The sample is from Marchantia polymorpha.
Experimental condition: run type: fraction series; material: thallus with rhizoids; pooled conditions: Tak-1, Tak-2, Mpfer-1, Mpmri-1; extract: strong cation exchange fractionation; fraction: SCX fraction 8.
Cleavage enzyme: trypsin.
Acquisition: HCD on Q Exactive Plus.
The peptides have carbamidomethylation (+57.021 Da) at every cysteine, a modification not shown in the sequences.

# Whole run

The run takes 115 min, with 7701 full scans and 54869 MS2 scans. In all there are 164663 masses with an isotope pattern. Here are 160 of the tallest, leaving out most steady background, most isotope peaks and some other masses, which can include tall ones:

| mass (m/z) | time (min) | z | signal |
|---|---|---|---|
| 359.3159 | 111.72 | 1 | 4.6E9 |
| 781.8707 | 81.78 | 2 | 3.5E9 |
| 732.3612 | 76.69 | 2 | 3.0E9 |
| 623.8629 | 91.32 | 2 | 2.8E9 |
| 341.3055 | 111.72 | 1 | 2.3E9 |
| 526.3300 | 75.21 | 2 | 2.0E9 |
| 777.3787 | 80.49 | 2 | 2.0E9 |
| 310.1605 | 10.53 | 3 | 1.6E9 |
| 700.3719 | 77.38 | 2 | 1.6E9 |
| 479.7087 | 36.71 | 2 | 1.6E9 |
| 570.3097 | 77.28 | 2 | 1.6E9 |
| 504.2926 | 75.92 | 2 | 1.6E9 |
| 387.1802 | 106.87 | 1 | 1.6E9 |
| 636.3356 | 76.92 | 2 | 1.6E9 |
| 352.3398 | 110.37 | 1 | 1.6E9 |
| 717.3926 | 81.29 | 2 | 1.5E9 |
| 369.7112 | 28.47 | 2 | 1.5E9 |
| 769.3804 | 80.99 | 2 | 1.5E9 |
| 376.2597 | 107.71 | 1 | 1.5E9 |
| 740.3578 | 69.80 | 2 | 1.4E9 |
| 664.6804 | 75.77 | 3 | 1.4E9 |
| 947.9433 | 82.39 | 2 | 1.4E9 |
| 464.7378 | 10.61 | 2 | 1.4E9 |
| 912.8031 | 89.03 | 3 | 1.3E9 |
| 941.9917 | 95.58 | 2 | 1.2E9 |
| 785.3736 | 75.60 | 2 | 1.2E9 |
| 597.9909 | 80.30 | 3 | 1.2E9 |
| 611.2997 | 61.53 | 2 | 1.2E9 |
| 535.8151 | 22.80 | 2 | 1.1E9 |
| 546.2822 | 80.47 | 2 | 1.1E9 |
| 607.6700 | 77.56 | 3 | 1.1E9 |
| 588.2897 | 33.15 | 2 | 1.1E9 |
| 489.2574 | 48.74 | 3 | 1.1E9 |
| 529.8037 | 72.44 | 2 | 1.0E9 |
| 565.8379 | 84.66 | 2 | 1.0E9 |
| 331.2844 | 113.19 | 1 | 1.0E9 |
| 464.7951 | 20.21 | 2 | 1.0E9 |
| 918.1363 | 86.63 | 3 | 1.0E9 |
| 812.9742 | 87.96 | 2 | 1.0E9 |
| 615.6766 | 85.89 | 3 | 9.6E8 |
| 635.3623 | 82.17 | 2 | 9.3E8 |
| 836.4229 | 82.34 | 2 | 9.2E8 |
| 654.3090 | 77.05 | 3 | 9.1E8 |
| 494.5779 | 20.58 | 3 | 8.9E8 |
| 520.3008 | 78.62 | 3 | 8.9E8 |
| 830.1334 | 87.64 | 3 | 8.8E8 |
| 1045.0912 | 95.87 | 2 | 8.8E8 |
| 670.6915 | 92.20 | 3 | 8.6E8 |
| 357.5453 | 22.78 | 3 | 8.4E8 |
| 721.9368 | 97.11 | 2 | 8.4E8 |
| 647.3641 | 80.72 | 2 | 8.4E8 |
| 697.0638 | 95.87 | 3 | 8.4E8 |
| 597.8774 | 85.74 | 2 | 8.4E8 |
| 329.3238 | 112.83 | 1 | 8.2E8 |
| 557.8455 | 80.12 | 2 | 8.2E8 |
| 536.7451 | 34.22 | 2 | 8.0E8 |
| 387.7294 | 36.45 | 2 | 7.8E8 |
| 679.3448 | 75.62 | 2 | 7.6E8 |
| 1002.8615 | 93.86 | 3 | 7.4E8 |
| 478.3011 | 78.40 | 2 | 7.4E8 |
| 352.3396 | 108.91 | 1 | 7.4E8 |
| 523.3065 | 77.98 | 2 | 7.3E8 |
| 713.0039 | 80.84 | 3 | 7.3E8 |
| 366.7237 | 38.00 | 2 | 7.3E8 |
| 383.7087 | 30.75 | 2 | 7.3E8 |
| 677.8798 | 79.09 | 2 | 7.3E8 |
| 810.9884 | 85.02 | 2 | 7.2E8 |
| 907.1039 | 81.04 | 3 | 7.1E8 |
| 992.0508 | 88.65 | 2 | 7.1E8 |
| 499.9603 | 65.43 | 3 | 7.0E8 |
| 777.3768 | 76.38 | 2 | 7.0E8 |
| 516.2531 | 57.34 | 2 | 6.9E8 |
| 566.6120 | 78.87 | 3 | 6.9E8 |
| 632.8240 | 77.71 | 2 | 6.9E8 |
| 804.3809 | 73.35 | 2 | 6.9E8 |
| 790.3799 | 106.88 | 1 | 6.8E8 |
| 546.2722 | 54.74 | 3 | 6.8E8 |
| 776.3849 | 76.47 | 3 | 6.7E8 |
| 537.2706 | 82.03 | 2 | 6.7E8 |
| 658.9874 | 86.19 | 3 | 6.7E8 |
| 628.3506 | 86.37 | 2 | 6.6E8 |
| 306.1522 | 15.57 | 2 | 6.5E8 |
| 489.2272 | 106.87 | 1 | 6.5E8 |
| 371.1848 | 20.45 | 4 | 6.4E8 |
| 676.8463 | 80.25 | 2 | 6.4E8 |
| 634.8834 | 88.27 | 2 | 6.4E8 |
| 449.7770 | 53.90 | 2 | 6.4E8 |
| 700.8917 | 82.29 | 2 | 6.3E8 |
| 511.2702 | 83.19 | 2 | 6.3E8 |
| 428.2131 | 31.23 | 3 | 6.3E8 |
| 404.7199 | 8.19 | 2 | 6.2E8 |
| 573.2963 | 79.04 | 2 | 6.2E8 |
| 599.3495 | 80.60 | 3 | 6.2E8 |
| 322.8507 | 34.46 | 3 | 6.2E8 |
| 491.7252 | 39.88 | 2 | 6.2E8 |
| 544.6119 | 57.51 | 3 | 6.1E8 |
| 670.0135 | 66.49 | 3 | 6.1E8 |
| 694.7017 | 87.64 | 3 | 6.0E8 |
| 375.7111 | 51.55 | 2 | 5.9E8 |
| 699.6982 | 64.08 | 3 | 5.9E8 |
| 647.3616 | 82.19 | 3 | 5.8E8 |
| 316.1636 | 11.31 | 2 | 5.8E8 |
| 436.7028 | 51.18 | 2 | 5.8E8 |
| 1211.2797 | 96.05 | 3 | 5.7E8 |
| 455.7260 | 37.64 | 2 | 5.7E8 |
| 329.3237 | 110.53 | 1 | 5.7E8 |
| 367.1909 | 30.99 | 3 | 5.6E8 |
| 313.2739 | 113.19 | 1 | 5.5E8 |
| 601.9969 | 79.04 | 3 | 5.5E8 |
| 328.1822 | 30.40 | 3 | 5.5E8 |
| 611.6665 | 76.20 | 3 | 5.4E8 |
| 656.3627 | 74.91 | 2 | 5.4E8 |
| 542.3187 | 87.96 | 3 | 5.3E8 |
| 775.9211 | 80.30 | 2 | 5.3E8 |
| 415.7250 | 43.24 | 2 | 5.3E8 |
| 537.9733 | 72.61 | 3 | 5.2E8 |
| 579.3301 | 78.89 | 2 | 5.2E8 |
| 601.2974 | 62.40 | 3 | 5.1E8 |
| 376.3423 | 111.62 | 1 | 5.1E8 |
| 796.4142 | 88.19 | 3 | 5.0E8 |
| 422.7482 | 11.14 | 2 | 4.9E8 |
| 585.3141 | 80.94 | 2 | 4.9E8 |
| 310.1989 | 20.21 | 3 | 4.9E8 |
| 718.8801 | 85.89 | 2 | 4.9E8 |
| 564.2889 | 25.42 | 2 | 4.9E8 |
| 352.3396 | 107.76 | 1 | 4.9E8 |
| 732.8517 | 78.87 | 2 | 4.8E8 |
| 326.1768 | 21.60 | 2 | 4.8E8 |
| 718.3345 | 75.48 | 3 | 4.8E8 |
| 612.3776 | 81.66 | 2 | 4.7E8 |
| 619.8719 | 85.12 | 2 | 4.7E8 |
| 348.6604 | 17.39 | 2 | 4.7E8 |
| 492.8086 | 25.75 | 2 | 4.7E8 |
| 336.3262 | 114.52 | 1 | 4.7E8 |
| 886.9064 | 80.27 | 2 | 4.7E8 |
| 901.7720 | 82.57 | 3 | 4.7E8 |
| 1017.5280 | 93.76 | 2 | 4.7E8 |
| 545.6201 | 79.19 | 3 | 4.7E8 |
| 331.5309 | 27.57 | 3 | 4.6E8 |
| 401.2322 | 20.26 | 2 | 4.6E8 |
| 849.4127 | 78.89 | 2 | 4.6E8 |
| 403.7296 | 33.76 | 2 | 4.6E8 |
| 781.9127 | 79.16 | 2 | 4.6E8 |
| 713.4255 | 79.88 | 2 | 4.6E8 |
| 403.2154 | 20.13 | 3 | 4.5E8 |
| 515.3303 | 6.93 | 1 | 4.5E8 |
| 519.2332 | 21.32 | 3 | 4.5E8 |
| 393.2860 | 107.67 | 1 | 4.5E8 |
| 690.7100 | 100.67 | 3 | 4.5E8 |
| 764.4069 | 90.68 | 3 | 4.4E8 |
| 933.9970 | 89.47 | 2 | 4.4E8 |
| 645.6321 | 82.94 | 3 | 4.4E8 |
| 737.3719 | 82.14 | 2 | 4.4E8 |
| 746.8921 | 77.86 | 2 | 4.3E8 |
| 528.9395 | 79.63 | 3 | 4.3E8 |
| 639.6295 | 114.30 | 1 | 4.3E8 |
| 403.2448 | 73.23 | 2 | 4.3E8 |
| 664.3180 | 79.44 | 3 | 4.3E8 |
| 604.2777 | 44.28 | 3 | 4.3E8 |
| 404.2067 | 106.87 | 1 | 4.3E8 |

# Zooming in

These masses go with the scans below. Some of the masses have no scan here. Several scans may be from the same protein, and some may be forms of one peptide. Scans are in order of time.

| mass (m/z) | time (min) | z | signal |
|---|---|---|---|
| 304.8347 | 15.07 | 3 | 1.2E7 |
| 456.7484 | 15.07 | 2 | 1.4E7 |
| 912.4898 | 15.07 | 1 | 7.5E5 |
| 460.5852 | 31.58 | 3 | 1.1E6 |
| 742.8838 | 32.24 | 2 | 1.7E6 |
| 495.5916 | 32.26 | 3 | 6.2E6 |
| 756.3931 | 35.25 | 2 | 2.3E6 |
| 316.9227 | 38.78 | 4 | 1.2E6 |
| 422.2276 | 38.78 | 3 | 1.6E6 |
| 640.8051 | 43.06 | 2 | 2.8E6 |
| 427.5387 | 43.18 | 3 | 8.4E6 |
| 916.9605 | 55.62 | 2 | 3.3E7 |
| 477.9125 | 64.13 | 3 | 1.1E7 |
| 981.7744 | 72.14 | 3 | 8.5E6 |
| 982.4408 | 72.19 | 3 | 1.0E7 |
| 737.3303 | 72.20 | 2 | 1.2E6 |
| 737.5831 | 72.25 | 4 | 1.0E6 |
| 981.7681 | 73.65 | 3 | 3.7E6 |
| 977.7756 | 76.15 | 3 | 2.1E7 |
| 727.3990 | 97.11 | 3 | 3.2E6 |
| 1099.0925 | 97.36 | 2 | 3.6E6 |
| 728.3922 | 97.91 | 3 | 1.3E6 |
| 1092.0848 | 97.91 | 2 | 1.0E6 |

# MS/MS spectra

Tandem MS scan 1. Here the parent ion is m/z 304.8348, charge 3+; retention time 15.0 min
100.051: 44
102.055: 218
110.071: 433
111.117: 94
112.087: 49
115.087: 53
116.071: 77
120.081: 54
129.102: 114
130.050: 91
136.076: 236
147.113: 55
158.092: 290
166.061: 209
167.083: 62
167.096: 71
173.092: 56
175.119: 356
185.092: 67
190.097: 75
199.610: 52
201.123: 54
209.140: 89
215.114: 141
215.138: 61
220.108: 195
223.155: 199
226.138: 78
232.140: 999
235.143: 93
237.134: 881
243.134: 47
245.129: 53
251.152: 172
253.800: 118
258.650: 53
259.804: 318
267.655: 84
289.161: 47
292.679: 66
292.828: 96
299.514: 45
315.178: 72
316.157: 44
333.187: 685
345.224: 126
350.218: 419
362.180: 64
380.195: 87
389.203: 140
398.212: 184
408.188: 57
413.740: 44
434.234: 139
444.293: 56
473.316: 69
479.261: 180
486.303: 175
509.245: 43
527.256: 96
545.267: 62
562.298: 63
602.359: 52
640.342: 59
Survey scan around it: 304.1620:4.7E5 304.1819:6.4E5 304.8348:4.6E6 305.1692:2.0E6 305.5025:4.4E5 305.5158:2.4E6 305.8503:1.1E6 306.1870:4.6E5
Rank 1: VHIETTGR (confidence 0.99)
Peaks accounted for:
y1 +R	175.119
y2 +G	232.140
y3 +T	333.187
y3++	167.096
y4 +T	434.234
b2 +VH	237.134
b3 +I	350.218
b4 +E	479.261
y1-NH3	158.092
y2-NH3	215.114
y3-H2O	315.178
y3-NH3	316.157
y5-H2O	545.267
y7-H2O++	398.212
b5-H2O	562.298
a2	209.140
int(IE-CO)	215.138
int(HI-CO)	223.155
int(IE)	243.134
int(HI)	251.152
int(HIE-H2O)	362.180
int(HIE)	380.195
immonium E	102.055
immonium H	110.071
immonium R-NH3	112.087

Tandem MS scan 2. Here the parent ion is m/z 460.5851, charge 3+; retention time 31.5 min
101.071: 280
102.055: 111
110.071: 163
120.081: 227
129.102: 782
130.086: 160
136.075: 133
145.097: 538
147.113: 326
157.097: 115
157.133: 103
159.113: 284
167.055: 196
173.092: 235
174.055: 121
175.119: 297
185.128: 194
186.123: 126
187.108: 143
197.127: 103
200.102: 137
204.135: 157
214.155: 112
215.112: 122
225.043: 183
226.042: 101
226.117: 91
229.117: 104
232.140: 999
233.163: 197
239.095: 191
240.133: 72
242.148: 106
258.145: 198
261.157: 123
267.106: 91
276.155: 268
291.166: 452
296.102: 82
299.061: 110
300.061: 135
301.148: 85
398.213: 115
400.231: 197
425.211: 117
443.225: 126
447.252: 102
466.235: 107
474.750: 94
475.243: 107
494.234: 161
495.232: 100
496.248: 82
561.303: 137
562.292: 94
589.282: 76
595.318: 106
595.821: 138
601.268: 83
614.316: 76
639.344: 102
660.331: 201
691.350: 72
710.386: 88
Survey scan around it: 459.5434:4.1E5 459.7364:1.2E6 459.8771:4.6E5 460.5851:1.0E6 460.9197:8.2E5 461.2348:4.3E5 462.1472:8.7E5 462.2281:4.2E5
Rank 1: none found

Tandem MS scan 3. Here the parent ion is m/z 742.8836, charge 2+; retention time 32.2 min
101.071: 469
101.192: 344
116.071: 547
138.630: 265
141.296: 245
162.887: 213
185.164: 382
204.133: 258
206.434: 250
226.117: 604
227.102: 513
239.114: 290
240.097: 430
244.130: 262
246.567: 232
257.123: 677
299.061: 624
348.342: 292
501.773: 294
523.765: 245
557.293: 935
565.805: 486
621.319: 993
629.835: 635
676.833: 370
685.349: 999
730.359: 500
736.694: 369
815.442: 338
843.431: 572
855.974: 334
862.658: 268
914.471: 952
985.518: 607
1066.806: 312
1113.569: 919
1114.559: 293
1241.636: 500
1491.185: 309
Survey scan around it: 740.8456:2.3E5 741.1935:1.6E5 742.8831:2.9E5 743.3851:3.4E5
Rank 1: VLADHGHIAAQQQP (confidence 0.99)
Peaks accounted for:
y1 +P	116.071
y2 +Q	244.130
b7	730.359
b8 +I	843.431
b9 +A	914.471
b10 +A	985.518
b11 +Q	1113.569
b11++	557.293
b12 +Q	1241.636
b12++	621.319
b13++ +Q	685.349
y2-H2O	226.117
y2-NH3	227.102
b13-NH3++	676.833
a2	185.164
int(QQ)	257.123
immonium Q	101.071

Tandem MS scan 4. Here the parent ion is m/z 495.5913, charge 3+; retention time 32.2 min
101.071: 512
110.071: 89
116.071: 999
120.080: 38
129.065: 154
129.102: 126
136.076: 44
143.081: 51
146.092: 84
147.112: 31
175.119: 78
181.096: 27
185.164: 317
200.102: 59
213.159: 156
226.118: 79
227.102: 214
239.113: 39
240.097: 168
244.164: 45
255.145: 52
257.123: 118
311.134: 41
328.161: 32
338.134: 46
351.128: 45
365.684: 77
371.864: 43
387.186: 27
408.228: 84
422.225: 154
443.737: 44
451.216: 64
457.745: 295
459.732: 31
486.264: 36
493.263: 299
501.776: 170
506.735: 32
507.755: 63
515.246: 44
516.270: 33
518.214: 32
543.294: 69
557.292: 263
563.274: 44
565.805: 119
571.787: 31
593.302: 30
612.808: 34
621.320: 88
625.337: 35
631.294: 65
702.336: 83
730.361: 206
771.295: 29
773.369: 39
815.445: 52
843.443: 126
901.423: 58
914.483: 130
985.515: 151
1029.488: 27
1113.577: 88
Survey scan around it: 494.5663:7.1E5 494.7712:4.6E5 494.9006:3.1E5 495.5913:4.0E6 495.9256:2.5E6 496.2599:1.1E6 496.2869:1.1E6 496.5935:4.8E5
Same neutral mass as scan 3, at another charge and at about the same time. The peaks in common include scan 3's b7, b8, b9, b10, b11, b11++, b12++ and y1.
Rank 1: VLADHGHIAAQQQP (confidence 0.99)
Peaks accounted for:
y1 +P	116.071
b2 +VL	213.159
b6	593.302
b7 +H	730.361
b7++	365.684
b8 +I	843.443
b8++	422.225
b9 +A	914.483
b9++	457.745
b10 +A	985.515
b10++	493.263
b11 +Q	1113.577
b11++	557.292
b12++ +Q	621.320
y2-H2O	226.118
y2-NH3	227.102
b12-NH3++	612.808
a2	185.164
a8	815.445
int(AA)	143.081
int(AQ)	200.102
int(QQ)	257.123
int(AQQ)	328.161
immonium Q	101.071
immonium H	110.071

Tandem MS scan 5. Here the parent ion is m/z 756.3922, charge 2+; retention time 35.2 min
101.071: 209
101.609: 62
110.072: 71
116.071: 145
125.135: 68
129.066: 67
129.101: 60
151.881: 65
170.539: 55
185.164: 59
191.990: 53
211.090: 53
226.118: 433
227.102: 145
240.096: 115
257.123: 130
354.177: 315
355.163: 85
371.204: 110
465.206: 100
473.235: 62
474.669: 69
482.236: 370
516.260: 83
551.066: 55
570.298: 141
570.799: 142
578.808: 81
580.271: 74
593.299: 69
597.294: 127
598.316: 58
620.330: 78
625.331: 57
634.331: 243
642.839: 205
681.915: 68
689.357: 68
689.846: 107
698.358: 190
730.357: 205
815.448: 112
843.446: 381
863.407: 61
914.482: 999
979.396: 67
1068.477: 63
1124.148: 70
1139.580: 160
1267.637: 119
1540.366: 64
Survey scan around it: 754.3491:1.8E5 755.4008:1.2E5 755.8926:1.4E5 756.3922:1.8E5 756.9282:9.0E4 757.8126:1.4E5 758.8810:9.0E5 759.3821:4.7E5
Rank 1: VLADHGHIAPQQQP selected as M+1 (confidence 0.99)
Peaks accounted for:
y1 +P	116.071
y5	597.294
b6	593.299
b7 +H	730.357
b8 +I	843.446
b9 +A	914.482
b11 +PQ	1139.580
b11++	570.298
b12 +Q	1267.637
b12++	634.331
b13++ +Q	698.358
y2-H2O	226.118
y2-NH3	227.102
y3-H2O	354.177
y3-NH3	355.163
y4-H2O	482.236
y5-NH3	580.271
b12-H2O++	625.331
b13-H2O++	689.357
b13-NH3++	689.846
a2	185.164
a8	815.448
int(QQ)	257.123
immonium Q	101.071
immonium H	110.072
b11++ 13C	570.799

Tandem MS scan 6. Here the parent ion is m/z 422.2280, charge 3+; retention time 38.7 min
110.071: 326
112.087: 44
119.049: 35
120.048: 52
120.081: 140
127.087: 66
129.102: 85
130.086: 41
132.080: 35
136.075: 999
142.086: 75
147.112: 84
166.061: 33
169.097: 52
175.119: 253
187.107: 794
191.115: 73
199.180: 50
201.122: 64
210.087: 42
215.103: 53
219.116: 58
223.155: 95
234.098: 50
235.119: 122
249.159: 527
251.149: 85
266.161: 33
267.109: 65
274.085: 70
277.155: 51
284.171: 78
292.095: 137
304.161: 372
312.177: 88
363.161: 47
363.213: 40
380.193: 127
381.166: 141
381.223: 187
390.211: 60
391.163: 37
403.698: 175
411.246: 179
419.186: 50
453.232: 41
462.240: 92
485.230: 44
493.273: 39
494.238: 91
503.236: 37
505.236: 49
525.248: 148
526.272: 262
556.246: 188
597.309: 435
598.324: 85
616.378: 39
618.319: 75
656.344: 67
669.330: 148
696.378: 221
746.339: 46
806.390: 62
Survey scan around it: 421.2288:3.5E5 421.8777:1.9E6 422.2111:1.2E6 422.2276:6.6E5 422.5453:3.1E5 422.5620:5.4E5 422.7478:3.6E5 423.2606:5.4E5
Rank 1: LEHIYIDPHK (confidence 0.99)
Peaks accounted for:
y1 +K	147.112
y2 +H	284.171
y3 +P	381.223
y3++	191.115
b3 +LEH	380.193
b4 +I	493.273
b5 +Y	656.344
y1-H2O	129.102
y1-NH3	130.086
y2-H2O	266.161
y3-H2O	363.213
immonium H	110.071
immonium Y	136.075
Likely co-fragmented peptide: DVGWHIHDER/3 at m/z 421.87, with y1 175.119, b2 215.103, y2 304.161, y3 419.186, y4 556.246, y5 669.330, y6 806.390

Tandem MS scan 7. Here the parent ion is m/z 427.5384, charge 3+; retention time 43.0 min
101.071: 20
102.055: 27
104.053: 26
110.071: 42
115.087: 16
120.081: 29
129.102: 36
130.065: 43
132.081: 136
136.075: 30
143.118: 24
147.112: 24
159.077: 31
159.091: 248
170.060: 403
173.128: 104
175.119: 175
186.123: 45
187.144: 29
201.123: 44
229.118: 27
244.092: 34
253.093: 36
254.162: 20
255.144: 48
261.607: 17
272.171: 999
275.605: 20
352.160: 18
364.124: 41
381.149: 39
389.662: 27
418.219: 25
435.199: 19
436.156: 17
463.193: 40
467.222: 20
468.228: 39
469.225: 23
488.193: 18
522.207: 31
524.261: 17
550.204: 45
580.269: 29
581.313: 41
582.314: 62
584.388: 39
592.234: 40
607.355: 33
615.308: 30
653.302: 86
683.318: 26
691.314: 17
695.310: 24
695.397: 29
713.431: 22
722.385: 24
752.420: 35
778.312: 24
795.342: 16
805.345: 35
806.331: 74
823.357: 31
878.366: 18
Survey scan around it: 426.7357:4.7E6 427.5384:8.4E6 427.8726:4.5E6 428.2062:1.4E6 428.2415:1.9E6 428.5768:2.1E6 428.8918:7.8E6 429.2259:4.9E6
Rank 1: WQDHVEVDPR (confidence 0.90)
Peaks accounted for:
y1 +R	175.119
y2 +P	272.171
y5 +EVD	615.308
b6	795.342
y2-H2O	254.162
y2-NH3	255.144
b4-NH3	550.204
b4-NH3++	275.605
b6-NH3	778.312
b6-NH3++	389.662
int(VE-CO)	201.123
int(VE)	229.118
int(QD)	244.092
int(DH)	253.093
int(DHV)	352.160
int(QDH)	381.149
immonium Q	101.071
immonium E	102.055
immonium H	110.071
immonium W	159.091

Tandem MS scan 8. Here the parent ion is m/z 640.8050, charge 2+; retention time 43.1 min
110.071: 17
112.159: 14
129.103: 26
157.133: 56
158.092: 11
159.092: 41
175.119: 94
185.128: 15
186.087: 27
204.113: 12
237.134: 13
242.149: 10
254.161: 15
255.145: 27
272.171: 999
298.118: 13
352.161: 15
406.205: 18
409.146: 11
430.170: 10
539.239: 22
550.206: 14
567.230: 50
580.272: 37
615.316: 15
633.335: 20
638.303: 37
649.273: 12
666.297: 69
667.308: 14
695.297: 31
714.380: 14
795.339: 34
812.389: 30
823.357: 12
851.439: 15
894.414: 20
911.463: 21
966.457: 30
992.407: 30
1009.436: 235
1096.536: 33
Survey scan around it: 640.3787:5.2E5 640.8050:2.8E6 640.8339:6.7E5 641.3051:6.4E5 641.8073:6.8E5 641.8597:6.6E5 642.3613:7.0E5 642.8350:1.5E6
Same neutral mass as scan 7, at another charge and at about the same time. Recurring here: that scan's b6, y1, y2 and y5.
Rank 1: WQDHVEVDPR (confidence 0.99)
Peaks accounted for:
y1 +R	175.119
y2 +P	272.171
y5 +EVD	615.316
y6 +V	714.380
y7 +H	851.439
y8 +D	966.457
b3 +WQD	430.170
b4 +H	567.230
b5 +V	666.297
b6 +E	795.339
b7 +V	894.414
b8 +D	1009.436
y1-NH3	158.092
y2-H2O	254.161
y2-NH3	255.145
b2-NH3	298.118
b4-NH3	550.206
b5-NH3	649.273
b8-NH3	992.407
a4	539.239
a5	638.303
int(HV)	237.134
int(DHV)	352.161
immonium H	110.071
immonium W	159.092

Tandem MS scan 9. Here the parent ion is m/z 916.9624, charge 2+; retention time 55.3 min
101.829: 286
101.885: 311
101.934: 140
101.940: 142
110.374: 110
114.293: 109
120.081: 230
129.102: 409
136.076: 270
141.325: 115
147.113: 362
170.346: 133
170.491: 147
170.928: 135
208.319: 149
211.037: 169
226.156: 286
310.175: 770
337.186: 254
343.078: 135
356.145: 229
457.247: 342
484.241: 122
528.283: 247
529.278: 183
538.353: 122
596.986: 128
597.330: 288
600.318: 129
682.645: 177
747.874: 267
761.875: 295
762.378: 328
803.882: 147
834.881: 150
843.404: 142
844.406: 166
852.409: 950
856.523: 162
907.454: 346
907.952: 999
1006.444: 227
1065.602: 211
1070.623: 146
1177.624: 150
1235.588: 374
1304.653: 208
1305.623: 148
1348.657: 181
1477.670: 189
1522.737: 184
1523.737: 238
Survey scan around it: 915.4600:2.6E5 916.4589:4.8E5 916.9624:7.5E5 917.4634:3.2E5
Rank 1: none found
Several fragments fit a peptide of similar m/z: KPEEITKDEYAAFYK/2 at m/z 916.46, with y1 147.113, b2 226.156, y2 310.175, y3 457.247, b4 484.241, y4 528.283, y6 762.378, y10 1235.588, b13 1522.737

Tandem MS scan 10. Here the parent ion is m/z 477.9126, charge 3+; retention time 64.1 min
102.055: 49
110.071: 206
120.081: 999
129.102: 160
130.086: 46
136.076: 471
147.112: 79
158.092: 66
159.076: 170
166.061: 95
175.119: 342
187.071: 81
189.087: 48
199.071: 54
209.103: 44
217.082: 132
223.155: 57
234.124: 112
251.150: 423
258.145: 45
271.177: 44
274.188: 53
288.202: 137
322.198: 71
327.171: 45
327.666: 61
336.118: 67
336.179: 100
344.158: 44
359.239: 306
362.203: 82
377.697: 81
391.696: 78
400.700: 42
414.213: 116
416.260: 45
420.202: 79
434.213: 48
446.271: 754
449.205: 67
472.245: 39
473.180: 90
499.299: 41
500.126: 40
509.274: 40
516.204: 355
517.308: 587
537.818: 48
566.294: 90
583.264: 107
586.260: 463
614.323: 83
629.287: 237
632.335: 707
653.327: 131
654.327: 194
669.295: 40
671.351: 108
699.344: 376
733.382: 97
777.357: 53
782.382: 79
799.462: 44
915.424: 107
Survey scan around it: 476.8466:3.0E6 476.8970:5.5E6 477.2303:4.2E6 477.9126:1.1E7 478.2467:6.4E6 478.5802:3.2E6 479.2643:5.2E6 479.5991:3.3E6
Rank 1: LHYGDLTDASALR (confidence 0.99)
Peaks accounted for:
y1 +R	175.119
y2 +L	288.202
y3 +A	359.239
y4 +S	446.271
y5 +A	517.308
y6 +D	632.335
y7 +T	733.382
b2 +LH	251.150
b3 +Y	414.213
b5 +GD	586.260
b6 +L	699.344
b7++ +T	400.700
b8 +D	915.424
y1-NH3	158.092
y2-NH3	271.177
y5-H2O	499.299
y6-H2O	614.323
b7-H2O	782.382
b7-H2O++	391.696
b8-H2O++	449.205
a2	223.155
a6	671.351
int(AS)	159.076
int(DA)	187.071
int(TD-CO)	189.087
int(TD-H2O)	199.071
int(TD)	217.082
int(YGD)	336.118
int(HYGD)	473.180
immonium H	110.071
immonium Y	136.076
Likely co-fragmented peptide: ERDDIFSGFSQK/3 at m/z 476.90, with y1 147.112, y3 362.203, y4 509.274, b4 516.204, y5 566.294, b5 629.287, y6 653.327

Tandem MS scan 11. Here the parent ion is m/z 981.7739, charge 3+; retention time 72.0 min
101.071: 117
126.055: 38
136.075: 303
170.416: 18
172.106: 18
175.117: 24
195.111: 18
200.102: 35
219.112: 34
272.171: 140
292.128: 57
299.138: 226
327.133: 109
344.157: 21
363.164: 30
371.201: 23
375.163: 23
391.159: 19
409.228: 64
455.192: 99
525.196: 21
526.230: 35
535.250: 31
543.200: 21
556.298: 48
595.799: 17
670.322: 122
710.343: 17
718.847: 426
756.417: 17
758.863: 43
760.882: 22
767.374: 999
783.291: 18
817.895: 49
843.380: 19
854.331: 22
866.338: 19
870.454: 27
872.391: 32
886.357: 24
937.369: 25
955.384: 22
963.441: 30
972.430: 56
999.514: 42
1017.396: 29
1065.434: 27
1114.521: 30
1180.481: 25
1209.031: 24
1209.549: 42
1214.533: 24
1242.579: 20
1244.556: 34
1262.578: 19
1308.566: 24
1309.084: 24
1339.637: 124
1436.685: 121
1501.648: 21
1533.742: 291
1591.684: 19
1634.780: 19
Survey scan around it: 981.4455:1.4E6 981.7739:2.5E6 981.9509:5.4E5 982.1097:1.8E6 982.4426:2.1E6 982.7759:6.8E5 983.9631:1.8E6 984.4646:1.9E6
Rank 1: YYQAGSSEMYGATPPPQDENTVFHPR selected as M+1 (confidence 0.90)
Peaks accounted for:
y1 +R	175.117
y2 +P	272.171
y3 +H	409.228
y4 +F	556.298
y6 +TV	756.417
y7 +N	870.454
y9 +DE	1114.521
y10 +Q	1242.579
y11 +P	1339.637
y11++	670.322
y12 +P	1436.685
y12++	718.847
y13 +P	1533.742
y13++	767.374
y14 +T	1634.780
y14++	817.895
y22++	1209.031
y23++ +A	1244.556
b2 +YY	327.133
b3 +Q	455.192
b4 +A	526.230
b8	886.357
b9 +M	1017.396
y12-NH3++	710.343
y13-NH3++	758.863
a2	299.138
int(QA-CO)	172.106
int(PP)	195.111
int(QA)	200.102
int(YQ)	292.128
int(QAGS)	344.157
int(YQA)	363.164
int(PPPQD)	535.250
immonium Q	101.071
immonium Y	136.075

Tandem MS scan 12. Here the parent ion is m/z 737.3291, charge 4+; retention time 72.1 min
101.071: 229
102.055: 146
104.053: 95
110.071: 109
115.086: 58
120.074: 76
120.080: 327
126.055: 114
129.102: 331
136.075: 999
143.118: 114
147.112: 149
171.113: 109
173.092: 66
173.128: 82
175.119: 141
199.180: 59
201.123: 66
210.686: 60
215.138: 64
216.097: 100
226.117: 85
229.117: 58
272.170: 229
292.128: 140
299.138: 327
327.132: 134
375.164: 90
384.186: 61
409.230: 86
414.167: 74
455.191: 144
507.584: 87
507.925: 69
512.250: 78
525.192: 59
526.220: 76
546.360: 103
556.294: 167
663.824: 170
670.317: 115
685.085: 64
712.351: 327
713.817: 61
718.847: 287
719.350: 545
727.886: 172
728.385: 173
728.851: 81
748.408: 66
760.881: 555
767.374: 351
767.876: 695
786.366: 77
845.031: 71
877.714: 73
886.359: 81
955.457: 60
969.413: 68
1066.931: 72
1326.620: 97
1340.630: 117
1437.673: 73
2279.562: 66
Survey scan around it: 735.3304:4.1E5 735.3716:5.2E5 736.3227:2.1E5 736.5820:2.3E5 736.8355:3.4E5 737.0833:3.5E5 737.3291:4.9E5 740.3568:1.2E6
Rank 1: YYQAGSSEMYGATPPPQDEDTVFHPR selected as M+3 (confidence 0.70); else YYQAGSSEM[Oxidation]YGATPPPQDESTLFHPR selected as M+1 (confidence 0.20)
Peaks accounted for, assuming the first:
y1 +R	175.119
y2 +P	272.170
y3 +H	409.230
y4 +F	556.294
y11	1340.630
y12 +P	1437.673
y12++	719.350
y13++ +P	767.876
y13+++	512.250
b2 +YY	327.132
b3 +Q	455.191
b4 +A	526.220
b8	886.359
y17-NH3++	955.457
a2	299.138
int(AT)	173.092
int(TV-CO)	173.128
int(TV)	201.123
int(AGS)	216.097
int(PQ)	226.117
int(YQ)	292.128
immonium Q	101.071
immonium E	102.055
immonium M	104.053
immonium H	110.071
immonium F	120.080
immonium Y	136.075

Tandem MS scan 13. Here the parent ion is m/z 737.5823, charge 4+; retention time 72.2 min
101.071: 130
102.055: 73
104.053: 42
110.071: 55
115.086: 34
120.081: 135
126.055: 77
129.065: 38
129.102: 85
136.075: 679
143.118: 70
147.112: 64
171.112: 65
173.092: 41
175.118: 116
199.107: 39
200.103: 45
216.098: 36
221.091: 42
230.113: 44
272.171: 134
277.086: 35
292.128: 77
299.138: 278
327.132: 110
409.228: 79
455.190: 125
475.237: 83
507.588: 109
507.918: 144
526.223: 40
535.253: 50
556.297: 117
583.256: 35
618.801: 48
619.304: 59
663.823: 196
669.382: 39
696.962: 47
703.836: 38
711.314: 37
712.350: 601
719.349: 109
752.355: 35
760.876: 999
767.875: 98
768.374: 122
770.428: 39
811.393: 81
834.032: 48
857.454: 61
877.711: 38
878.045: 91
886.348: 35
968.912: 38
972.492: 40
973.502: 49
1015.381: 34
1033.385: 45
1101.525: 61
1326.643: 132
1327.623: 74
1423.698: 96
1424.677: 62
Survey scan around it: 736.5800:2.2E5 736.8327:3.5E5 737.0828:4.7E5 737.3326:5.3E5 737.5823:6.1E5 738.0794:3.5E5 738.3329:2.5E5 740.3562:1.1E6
Rank 1: YYQAGSSEM[Oxidation]YGATPPPQDESTLFHPR selected as M+2 (confidence 0.99)
Peaks accounted for:
y1 +R	175.118
y2 +P	272.171
y3 +H	409.228
y4 +F	556.297
y5 +L	669.382
y6 +T	770.428
y7 +S	857.454
y9 +DE	1101.525
y11 +PQ	1326.643
y11++	663.823
y12 +P	1423.698
y12++	712.350
y12+++	475.237
y13++ +P	760.876
y13+++	507.588
y14++ +T	811.393
b2 +YY	327.132
b3 +Q	455.190
b4 +A	526.223
b5 +G	583.256
b8 +SSE	886.348
b9 +M[Oxidation]	1033.385
y12-NH3++	703.836
y13-NH3++	752.355
b9-H2O	1015.381
a2	299.138
int(AG)	129.065
int(TP-CO)	171.112
int(AT)	173.092
int(TP)	199.107
int(QA)	200.103
int(AGS)	216.098
int(YG)	221.091
int(GAT)	230.113
int(EM[Oxidation])	277.086
int(YQ)	292.128
int(PPPQD)	535.253
immonium Q	101.071
immonium E	102.055
immonium M	104.053
immonium H	110.071
immonium F	120.081
immonium Y	136.075
y13+++ 13C	507.918

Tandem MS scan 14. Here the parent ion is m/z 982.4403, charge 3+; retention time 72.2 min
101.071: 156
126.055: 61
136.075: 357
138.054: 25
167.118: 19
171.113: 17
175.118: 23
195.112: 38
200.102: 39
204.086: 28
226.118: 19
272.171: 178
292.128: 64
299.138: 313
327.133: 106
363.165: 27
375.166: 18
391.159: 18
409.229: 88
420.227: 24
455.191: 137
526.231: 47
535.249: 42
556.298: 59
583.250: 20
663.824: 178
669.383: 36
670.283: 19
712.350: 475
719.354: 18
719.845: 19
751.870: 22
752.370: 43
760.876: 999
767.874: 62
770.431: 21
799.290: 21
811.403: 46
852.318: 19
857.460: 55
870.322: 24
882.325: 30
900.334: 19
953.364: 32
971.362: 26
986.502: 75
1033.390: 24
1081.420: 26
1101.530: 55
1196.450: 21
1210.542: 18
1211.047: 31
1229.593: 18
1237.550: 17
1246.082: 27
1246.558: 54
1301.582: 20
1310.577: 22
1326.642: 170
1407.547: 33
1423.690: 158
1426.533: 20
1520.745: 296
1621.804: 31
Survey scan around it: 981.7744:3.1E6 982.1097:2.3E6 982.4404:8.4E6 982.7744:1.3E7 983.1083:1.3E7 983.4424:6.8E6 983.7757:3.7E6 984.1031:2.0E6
Rank 1: YYQAGSSEM[Oxidation]YGATPPPQDESTLFHPR (confidence 0.99)
Peaks accounted for:
y1 +R	175.118
y2 +P	272.171
y3 +H	409.229
y4 +F	556.298
y5 +L	669.383
y6 +T	770.431
y7 +S	857.460
y8 +E	986.502
y9 +D	1101.530
y10 +Q	1229.593
y11 +P	1326.642
y11++	663.824
y12 +P	1423.690
y12++	712.350
y13 +P	1520.745
y13++	760.876
y14 +T	1621.804
y14++	811.403
y22++	1210.542
b2 +YY	327.133
b3 +Q	455.191
b4 +A	526.231
b5 +G	583.250
b6 +S	670.283
b9 +SEM[Oxidation]	1033.390
b10 +Y	1196.450
y7-H2O++	420.227
y13-H2O++	751.870
y13-NH3++	752.370
y23-NH3++	1237.550
y24-NH3++	1301.582
b13-H2O	1407.547
a2	299.138
int(PP-CO)	167.118
int(PP)	195.112
int(QA)	200.102
int(PQ)	226.118
int(YQ)	292.128
int(YQA)	363.165
int(PPPQD)	535.249
immonium Q	101.071
immonium Y	136.075
y22++ 13C	1211.047

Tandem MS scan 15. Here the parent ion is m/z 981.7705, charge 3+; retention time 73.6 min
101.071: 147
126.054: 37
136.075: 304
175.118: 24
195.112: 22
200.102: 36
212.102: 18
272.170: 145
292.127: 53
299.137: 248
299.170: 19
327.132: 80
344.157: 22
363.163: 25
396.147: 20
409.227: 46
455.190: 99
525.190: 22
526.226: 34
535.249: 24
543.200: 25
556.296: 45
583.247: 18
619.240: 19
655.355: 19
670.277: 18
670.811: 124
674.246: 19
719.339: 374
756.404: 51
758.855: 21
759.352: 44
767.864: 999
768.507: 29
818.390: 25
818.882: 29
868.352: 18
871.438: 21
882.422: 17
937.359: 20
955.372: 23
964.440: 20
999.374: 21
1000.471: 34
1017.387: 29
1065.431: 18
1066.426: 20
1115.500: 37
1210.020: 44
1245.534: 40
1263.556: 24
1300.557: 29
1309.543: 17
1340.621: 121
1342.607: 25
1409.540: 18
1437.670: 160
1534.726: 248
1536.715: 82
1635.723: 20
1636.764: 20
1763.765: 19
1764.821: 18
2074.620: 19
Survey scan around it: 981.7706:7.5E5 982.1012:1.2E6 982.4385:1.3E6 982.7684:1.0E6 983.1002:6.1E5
Rank 1: YYQAGSSEMYGATPPPQDEDTVFHPR (confidence 0.99)
Peaks accounted for:
y1 +R	175.118
y2 +P	272.170
y3 +H	409.227
y4 +F	556.296
y5 +V	655.355
y6 +T	756.404
y7 +D	871.438
y8 +E	1000.471
y9 +D	1115.500
y11 +PQ	1340.621
y11++	670.811
y12 +P	1437.670
y12++	719.339
y13 +P	1534.726
y13++	767.864
y14++ +T	818.390
y16++ +GA	882.422
b2 +YY	327.132
b3 +Q	455.190
b4 +A	526.226
b5 +G	583.247
b6 +S	670.277
b9 +SEM	1017.387
b13	1409.540
y13-H2O++	758.855
y13-NH3++	759.352
y24-NH3++	1300.557
b8-H2O	868.352
b9-H2O	999.374
a2	299.137
int(PP)	195.112
int(QA)	200.102
int(YQ)	292.127
int(QAGS)	344.157
int(YQA)	363.163
int(PPPQD)	535.249
immonium Q	101.071
immonium Y	136.075

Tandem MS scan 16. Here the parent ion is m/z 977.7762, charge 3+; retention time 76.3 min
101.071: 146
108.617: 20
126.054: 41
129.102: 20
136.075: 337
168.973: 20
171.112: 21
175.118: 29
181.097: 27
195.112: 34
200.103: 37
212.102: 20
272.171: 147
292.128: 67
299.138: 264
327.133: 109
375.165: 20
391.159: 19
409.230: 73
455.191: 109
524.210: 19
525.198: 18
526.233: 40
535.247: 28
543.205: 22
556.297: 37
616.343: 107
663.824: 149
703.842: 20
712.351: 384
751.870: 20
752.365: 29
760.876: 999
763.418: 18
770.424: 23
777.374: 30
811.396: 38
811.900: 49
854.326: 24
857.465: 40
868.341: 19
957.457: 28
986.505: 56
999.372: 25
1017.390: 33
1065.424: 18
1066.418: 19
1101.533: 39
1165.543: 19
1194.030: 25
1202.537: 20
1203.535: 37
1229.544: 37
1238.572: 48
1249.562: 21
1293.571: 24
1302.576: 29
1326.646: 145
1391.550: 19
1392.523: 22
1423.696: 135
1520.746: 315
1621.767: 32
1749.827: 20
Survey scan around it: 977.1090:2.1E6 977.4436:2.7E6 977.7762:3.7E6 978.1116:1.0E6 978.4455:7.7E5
Rank 1: YYQAGSSEMYGATPPPQDESTLFHPR selected as M+2 (confidence 0.99)
Peaks accounted for:
y1 +R	175.118
y2 +P	272.171
y3 +H	409.230
y4 +F	556.297
y6 +TL	770.424
y7 +S	857.465
y8 +E	986.505
y9 +D	1101.533
y11 +PQ	1326.646
y11++	663.824
y12 +P	1423.696
y12++	712.351
y13 +P	1520.746
y13++	760.876
y14 +T	1621.767
y14++	811.396
y16 +GA	1749.827
y22++	1202.537
b2 +YY	327.133
b3 +Q	455.191
b4 +A	526.233
b9	1017.390
y12-NH3++	703.842
y13-H2O++	751.870
y13-NH3++	752.365
y22-NH3++	1194.030
y23-NH3++	1229.544
y24-NH3++	1293.571
b8-H2O	868.341
b9-H2O	999.372
b13-H2O	1391.550
b13-NH3	1392.523
a2	299.138
int(PP)	195.112
int(QA)	200.103
int(YQ)	292.128
int(PPPQD)	535.247
immonium Q	101.071
immonium Y	136.075
y14++ 13C	811.900

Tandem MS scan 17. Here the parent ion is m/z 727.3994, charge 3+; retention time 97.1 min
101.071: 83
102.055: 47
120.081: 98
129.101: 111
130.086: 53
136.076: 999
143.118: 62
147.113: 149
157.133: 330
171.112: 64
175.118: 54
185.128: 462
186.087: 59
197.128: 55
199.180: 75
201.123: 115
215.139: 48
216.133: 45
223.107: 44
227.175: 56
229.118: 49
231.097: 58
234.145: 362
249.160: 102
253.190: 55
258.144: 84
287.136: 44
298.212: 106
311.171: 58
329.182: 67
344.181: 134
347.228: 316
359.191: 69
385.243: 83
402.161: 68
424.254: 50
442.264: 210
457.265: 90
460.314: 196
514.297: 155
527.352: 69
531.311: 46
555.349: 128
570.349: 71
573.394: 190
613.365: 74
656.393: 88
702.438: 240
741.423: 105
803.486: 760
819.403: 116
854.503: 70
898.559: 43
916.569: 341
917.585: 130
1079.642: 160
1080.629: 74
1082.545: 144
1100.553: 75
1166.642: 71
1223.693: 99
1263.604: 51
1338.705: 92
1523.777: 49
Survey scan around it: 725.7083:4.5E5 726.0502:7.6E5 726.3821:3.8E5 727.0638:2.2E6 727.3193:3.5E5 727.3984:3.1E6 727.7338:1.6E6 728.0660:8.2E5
Rank 1: ALISGITGQDGSYLTELLLSK selected as M+1 (confidence 0.99)
Peaks accounted for:
y1 +K	147.113
y2 +S	234.145
y3 +L	347.228
y4 +L	460.314
y5 +L	573.394
y6 +E	702.438
y7 +T	803.486
y8 +L	916.569
y9 +Y	1079.642
y11 +GS	1223.693
y12 +D	1338.705
y14 +GQ	1523.777
b2 +AL	185.128
b3 +I	298.212
b4 +S	385.243
b5 +G	442.264
b6 +I	555.349
b7 +T	656.393
b12	1100.553
b13 +Y	1263.604
y1-H2O	129.101
y1-NH3	130.086
y2-H2O	216.133
y8-H2O	898.559
y9-H2O++	531.311
b5-H2O	424.254
b12-H2O	1082.545
a2	157.133
a6	527.352
int(GI-CO)	143.118
int(GI)	171.112
int(GQ)	186.087
int(IT-H2O)	197.128
int(LI-CO)	199.180
int(IS)	201.123
int(IT)	215.139
int(LI)	227.175
int(TE)	231.097
int(ISG)	258.144
int(TGQ)	287.136
int(GITG)	329.182
int(LTE)	344.181
int(SGIT)	359.191
int(TGQD)	402.161
int(LTEL)	457.265
immonium Q	101.071
immonium E	102.055
immonium Y	136.076

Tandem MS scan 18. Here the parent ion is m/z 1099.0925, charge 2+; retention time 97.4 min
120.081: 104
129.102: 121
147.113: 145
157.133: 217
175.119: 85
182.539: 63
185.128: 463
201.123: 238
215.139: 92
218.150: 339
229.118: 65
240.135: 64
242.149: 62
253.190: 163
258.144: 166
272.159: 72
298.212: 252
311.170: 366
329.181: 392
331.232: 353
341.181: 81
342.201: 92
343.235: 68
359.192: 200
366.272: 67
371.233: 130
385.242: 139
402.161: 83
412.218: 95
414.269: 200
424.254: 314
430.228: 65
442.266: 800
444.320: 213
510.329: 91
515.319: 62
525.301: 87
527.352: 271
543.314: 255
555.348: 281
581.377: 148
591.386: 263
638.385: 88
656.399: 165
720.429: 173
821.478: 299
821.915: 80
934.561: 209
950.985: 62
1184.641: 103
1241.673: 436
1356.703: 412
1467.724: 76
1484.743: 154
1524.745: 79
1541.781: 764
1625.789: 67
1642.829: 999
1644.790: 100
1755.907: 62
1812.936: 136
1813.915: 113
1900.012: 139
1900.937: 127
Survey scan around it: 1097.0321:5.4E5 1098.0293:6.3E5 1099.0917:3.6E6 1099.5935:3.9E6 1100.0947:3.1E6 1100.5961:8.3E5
Rank 1: ALISGITGQDGSYLTEFLLAK (confidence 0.99)
Peaks accounted for:
y1 +K	147.113
y2 +A	218.150
y3 +L	331.232
y4 +L	444.320
y5 +F	591.386
y6 +E	720.429
y7 +T	821.478
y8 +L	934.561
y11 +GSY	1241.673
y12 +D	1356.703
y14 +GQ	1541.781
y15 +T	1642.829
y15++	821.915
y16 +I	1755.907
y17 +G	1812.936
b2 +AL	185.128
b3 +I	298.212
b4 +S	385.242
b5 +G	442.266
b6 +I	555.348
b7 +T	656.399
y1-H2O	129.102
y2-NH3	201.123
y13-NH3	1467.724
y14-NH3	1524.745
y15-NH3	1625.789
b5-H2O	424.254
b7-H2O	638.385
a2	157.133
a5	414.269
a6	527.352
int(IT)	215.139
int(ISG-H2O)	240.135
int(ISG)	258.144
int(GIT)	272.159
int(GITG)	329.181
int(SGIT)	359.192
int(TGQD)	402.161
immonium F	120.081

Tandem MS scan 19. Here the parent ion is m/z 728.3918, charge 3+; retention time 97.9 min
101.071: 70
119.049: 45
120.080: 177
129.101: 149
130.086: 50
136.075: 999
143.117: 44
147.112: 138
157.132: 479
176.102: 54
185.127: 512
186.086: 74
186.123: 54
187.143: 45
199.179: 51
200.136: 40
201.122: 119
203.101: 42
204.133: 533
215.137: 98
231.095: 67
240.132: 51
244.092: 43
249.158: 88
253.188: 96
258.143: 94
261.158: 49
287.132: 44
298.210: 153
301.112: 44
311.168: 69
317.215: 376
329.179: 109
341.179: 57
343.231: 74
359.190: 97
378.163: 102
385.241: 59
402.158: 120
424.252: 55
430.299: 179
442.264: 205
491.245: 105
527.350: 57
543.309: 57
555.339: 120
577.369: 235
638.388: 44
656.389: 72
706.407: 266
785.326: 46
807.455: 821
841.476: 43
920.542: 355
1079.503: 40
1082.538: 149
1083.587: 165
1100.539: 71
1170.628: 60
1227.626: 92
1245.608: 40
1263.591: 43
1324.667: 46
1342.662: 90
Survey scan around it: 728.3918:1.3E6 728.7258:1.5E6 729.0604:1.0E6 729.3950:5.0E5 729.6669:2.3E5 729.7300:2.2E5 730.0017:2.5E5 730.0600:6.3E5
Rank 1: ALISGITGQDGSYLTEFLLGK (confidence 0.99)
Peaks accounted for:
y1 +K	147.112
y2 +G	204.133
y3 +L	317.215
y4 +L	430.299
y5 +F	577.369
y6 +E	706.407
y7 +T	807.455
y8 +L	920.542
y9 +Y	1083.587
y10 +S	1170.628
y12 +DG	1342.662
b2 +AL	185.127
b3 +I	298.210
b4 +S	385.241
b5 +G	442.264
b6 +I	555.339
b7 +T	656.389
b9 +GQ	841.476
b12 +DGS	1100.539
y1-H2O	129.101
y1-NH3	130.086
y2-H2O	186.123
y12-H2O	1324.667
b5-H2O	424.252
b7-H2O	638.388
b12-H2O	1082.538
b13-H2O	1245.608
a2	157.132
a6	527.350
int(GQ)	186.086
int(IT-CO)	187.143
int(IS)	201.122
int(TE-CO)	203.101
int(IT)	215.137
int(TE)	231.095
int(ISG-H2O)	240.132
int(QD)	244.092
int(ISG)	258.143
int(FL)	261.158
int(TGQ)	287.132
int(GQD)	301.112
int(GITG)	329.179
int(SGIT)	359.190
int(TEF)	378.163
int(TGQD)	402.158
int(LTEF)	491.245
immonium Q	101.071
immonium F	120.080
immonium Y	136.075

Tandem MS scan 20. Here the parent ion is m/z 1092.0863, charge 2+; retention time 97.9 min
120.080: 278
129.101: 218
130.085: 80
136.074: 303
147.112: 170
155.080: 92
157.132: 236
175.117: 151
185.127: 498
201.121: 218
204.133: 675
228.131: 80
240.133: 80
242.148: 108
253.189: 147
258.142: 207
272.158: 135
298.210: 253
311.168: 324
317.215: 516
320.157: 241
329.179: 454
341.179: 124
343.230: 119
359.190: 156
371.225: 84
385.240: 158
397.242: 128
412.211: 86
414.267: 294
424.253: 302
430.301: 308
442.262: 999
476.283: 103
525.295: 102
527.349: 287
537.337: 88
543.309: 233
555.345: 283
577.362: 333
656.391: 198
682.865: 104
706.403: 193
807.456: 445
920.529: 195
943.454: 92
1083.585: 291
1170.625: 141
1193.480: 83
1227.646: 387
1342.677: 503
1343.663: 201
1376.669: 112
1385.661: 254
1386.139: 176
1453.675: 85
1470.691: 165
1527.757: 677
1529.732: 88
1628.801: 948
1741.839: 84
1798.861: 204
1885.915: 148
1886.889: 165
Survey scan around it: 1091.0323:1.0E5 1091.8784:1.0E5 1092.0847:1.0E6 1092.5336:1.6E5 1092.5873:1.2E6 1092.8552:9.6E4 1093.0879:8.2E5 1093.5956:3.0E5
The same neutral mass as scan 19, at another charge and at about the same time. Shared peaks include scan 19's y3, y4, y5, y6, y7, y8, y10 and y12.
Rank 1: ALISGITGQDGSYLTEFLLGK (confidence 0.99)
Peaks accounted for:
y1 +K	147.112
y2 +G	204.133
y3 +L	317.215
y4 +L	430.301
y5 +F	577.362
y6 +E	706.403
y7 +T	807.456
y8 +L	920.529
y10 +SY	1170.625
y11 +G	1227.646
y12 +D	1342.677
y14 +GQ	1527.757
y15 +T	1628.801
b2 +AL	185.127
b3 +I	298.210
b4 +S	385.240
b5 +G	442.262
b6 +I	555.345
b7 +T	656.391
y1-H2O	129.101
y1-NH3	130.085
b5-H2O	424.253
b6-H2O	537.337
a2	157.132
a5	414.267
a6	527.349
int(IS)	201.121
int(ISG-H2O)	240.133
int(ISG)	258.142
int(GIT)	272.158
int(GITG)	329.179
int(SGIT)	359.190
int(LISG)	371.225
immonium F	120.080
immonium Y	136.074

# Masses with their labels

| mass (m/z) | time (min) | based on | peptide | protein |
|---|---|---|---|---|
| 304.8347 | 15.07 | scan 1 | VHIETTGR | GDP-mannose 4,6-dehydratase (A0AAF6ANB7) |
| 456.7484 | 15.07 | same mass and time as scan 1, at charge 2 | VHIETTGR | GDP-mannose 4,6-dehydratase (A0AAF6ANB7) |
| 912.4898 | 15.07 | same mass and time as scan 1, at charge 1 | VHIETTGR | GDP-mannose 4,6-dehydratase (A0AAF6ANB7) |
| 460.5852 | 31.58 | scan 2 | unlabelled | - |
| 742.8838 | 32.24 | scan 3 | VLADHGHIAAQQQP | GDP-mannose 4,6-dehydratase (A0AAF6ANB7) |
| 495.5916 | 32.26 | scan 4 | VLADHGHIAAQQQP | GDP-mannose 4,6-dehydratase (A0AAF6ANB7) |
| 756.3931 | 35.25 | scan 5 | VLADHGHIAPQQQP selected as M+1 | a variant or close relative of GDP-mannose 4,6-dehydratase (A0AAF6ANB7) |
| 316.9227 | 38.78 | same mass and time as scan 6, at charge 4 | LEHIYIDPHK | GDP-mannose 4,6-dehydratase (A0AAF6ANB7) |
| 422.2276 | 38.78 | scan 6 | LEHIYIDPHK | GDP-mannose 4,6-dehydratase (A0AAF6ANB7) |
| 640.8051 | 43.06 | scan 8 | WQDHVEVDPR | GDP-mannose 4,6-dehydratase (A0AAF6ANB7) |
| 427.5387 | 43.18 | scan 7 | WQDHVEVDPR | GDP-mannose 4,6-dehydratase (A0AAF6ANB7) |
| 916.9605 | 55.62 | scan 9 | unlabelled | - |
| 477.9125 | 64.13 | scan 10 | LHYGDLTDASALR | GDP-mannose 4,6-dehydratase (A0AAF6ANB7) |
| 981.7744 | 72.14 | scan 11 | YYQAGSSEMYGATPPPQDENTVFHPR selected as M+1 | GDP-mannose 4,6-dehydratase (A0A176VTR6) |
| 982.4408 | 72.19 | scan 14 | YYQAGSSEM[Oxidation]YGATPPPQDESTLFHPR | GDP-mannose 4,6-dehydratase (A0AAF6ANB7) |
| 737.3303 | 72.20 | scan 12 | YYQAGSSEMYGATPPPQDEDTVFHPR selected as M+3 (uncertain) | a variant or close relative of GDP-mannose 4,6-dehydratase (A0AAF6ANB7), if the peptide is right |
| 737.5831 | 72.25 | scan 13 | YYQAGSSEM[Oxidation]YGATPPPQDESTLFHPR selected as M+2 | GDP-mannose 4,6-dehydratase (A0AAF6ANB7) |
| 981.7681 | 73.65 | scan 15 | YYQAGSSEMYGATPPPQDEDTVFHPR | a variant or close relative of GDP-mannose 4,6-dehydratase (A0AAF6ANB7) |
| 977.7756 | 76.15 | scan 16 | YYQAGSSEMYGATPPPQDESTLFHPR selected as M+2 | GDP-mannose 4,6-dehydratase (A0AAF6ANB7) |
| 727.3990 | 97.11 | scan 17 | ALISGITGQDGSYLTELLLSK selected as M+1 | a variant or close relative of GDP-mannose 4,6-dehydratase (A0AAF6ANB7) |
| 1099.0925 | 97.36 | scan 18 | ALISGITGQDGSYLTEFLLAK | GDP-mannose 4,6-dehydratase (A0AAF6ANB7) |
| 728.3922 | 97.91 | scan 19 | ALISGITGQDGSYLTEFLLGK | a variant or close relative of GDP-mannose 4,6-dehydratase (A0AAF6ANB7) |
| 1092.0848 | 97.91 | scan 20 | ALISGITGQDGSYLTEFLLGK | a variant or close relative of GDP-mannose 4,6-dehydratase (A0AAF6ANB7) |

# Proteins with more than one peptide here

- Scans 1, 3, 4, 5, 6, 7, 8, 10, 13, 14, 15, 16, 17, 18, 19 and 20: 11 peptides of GDP-mannose 4,6-dehydratase (Mp_1g09610, A0AAF6ANB7) or of its close relatives. Scan 12 may belong here too.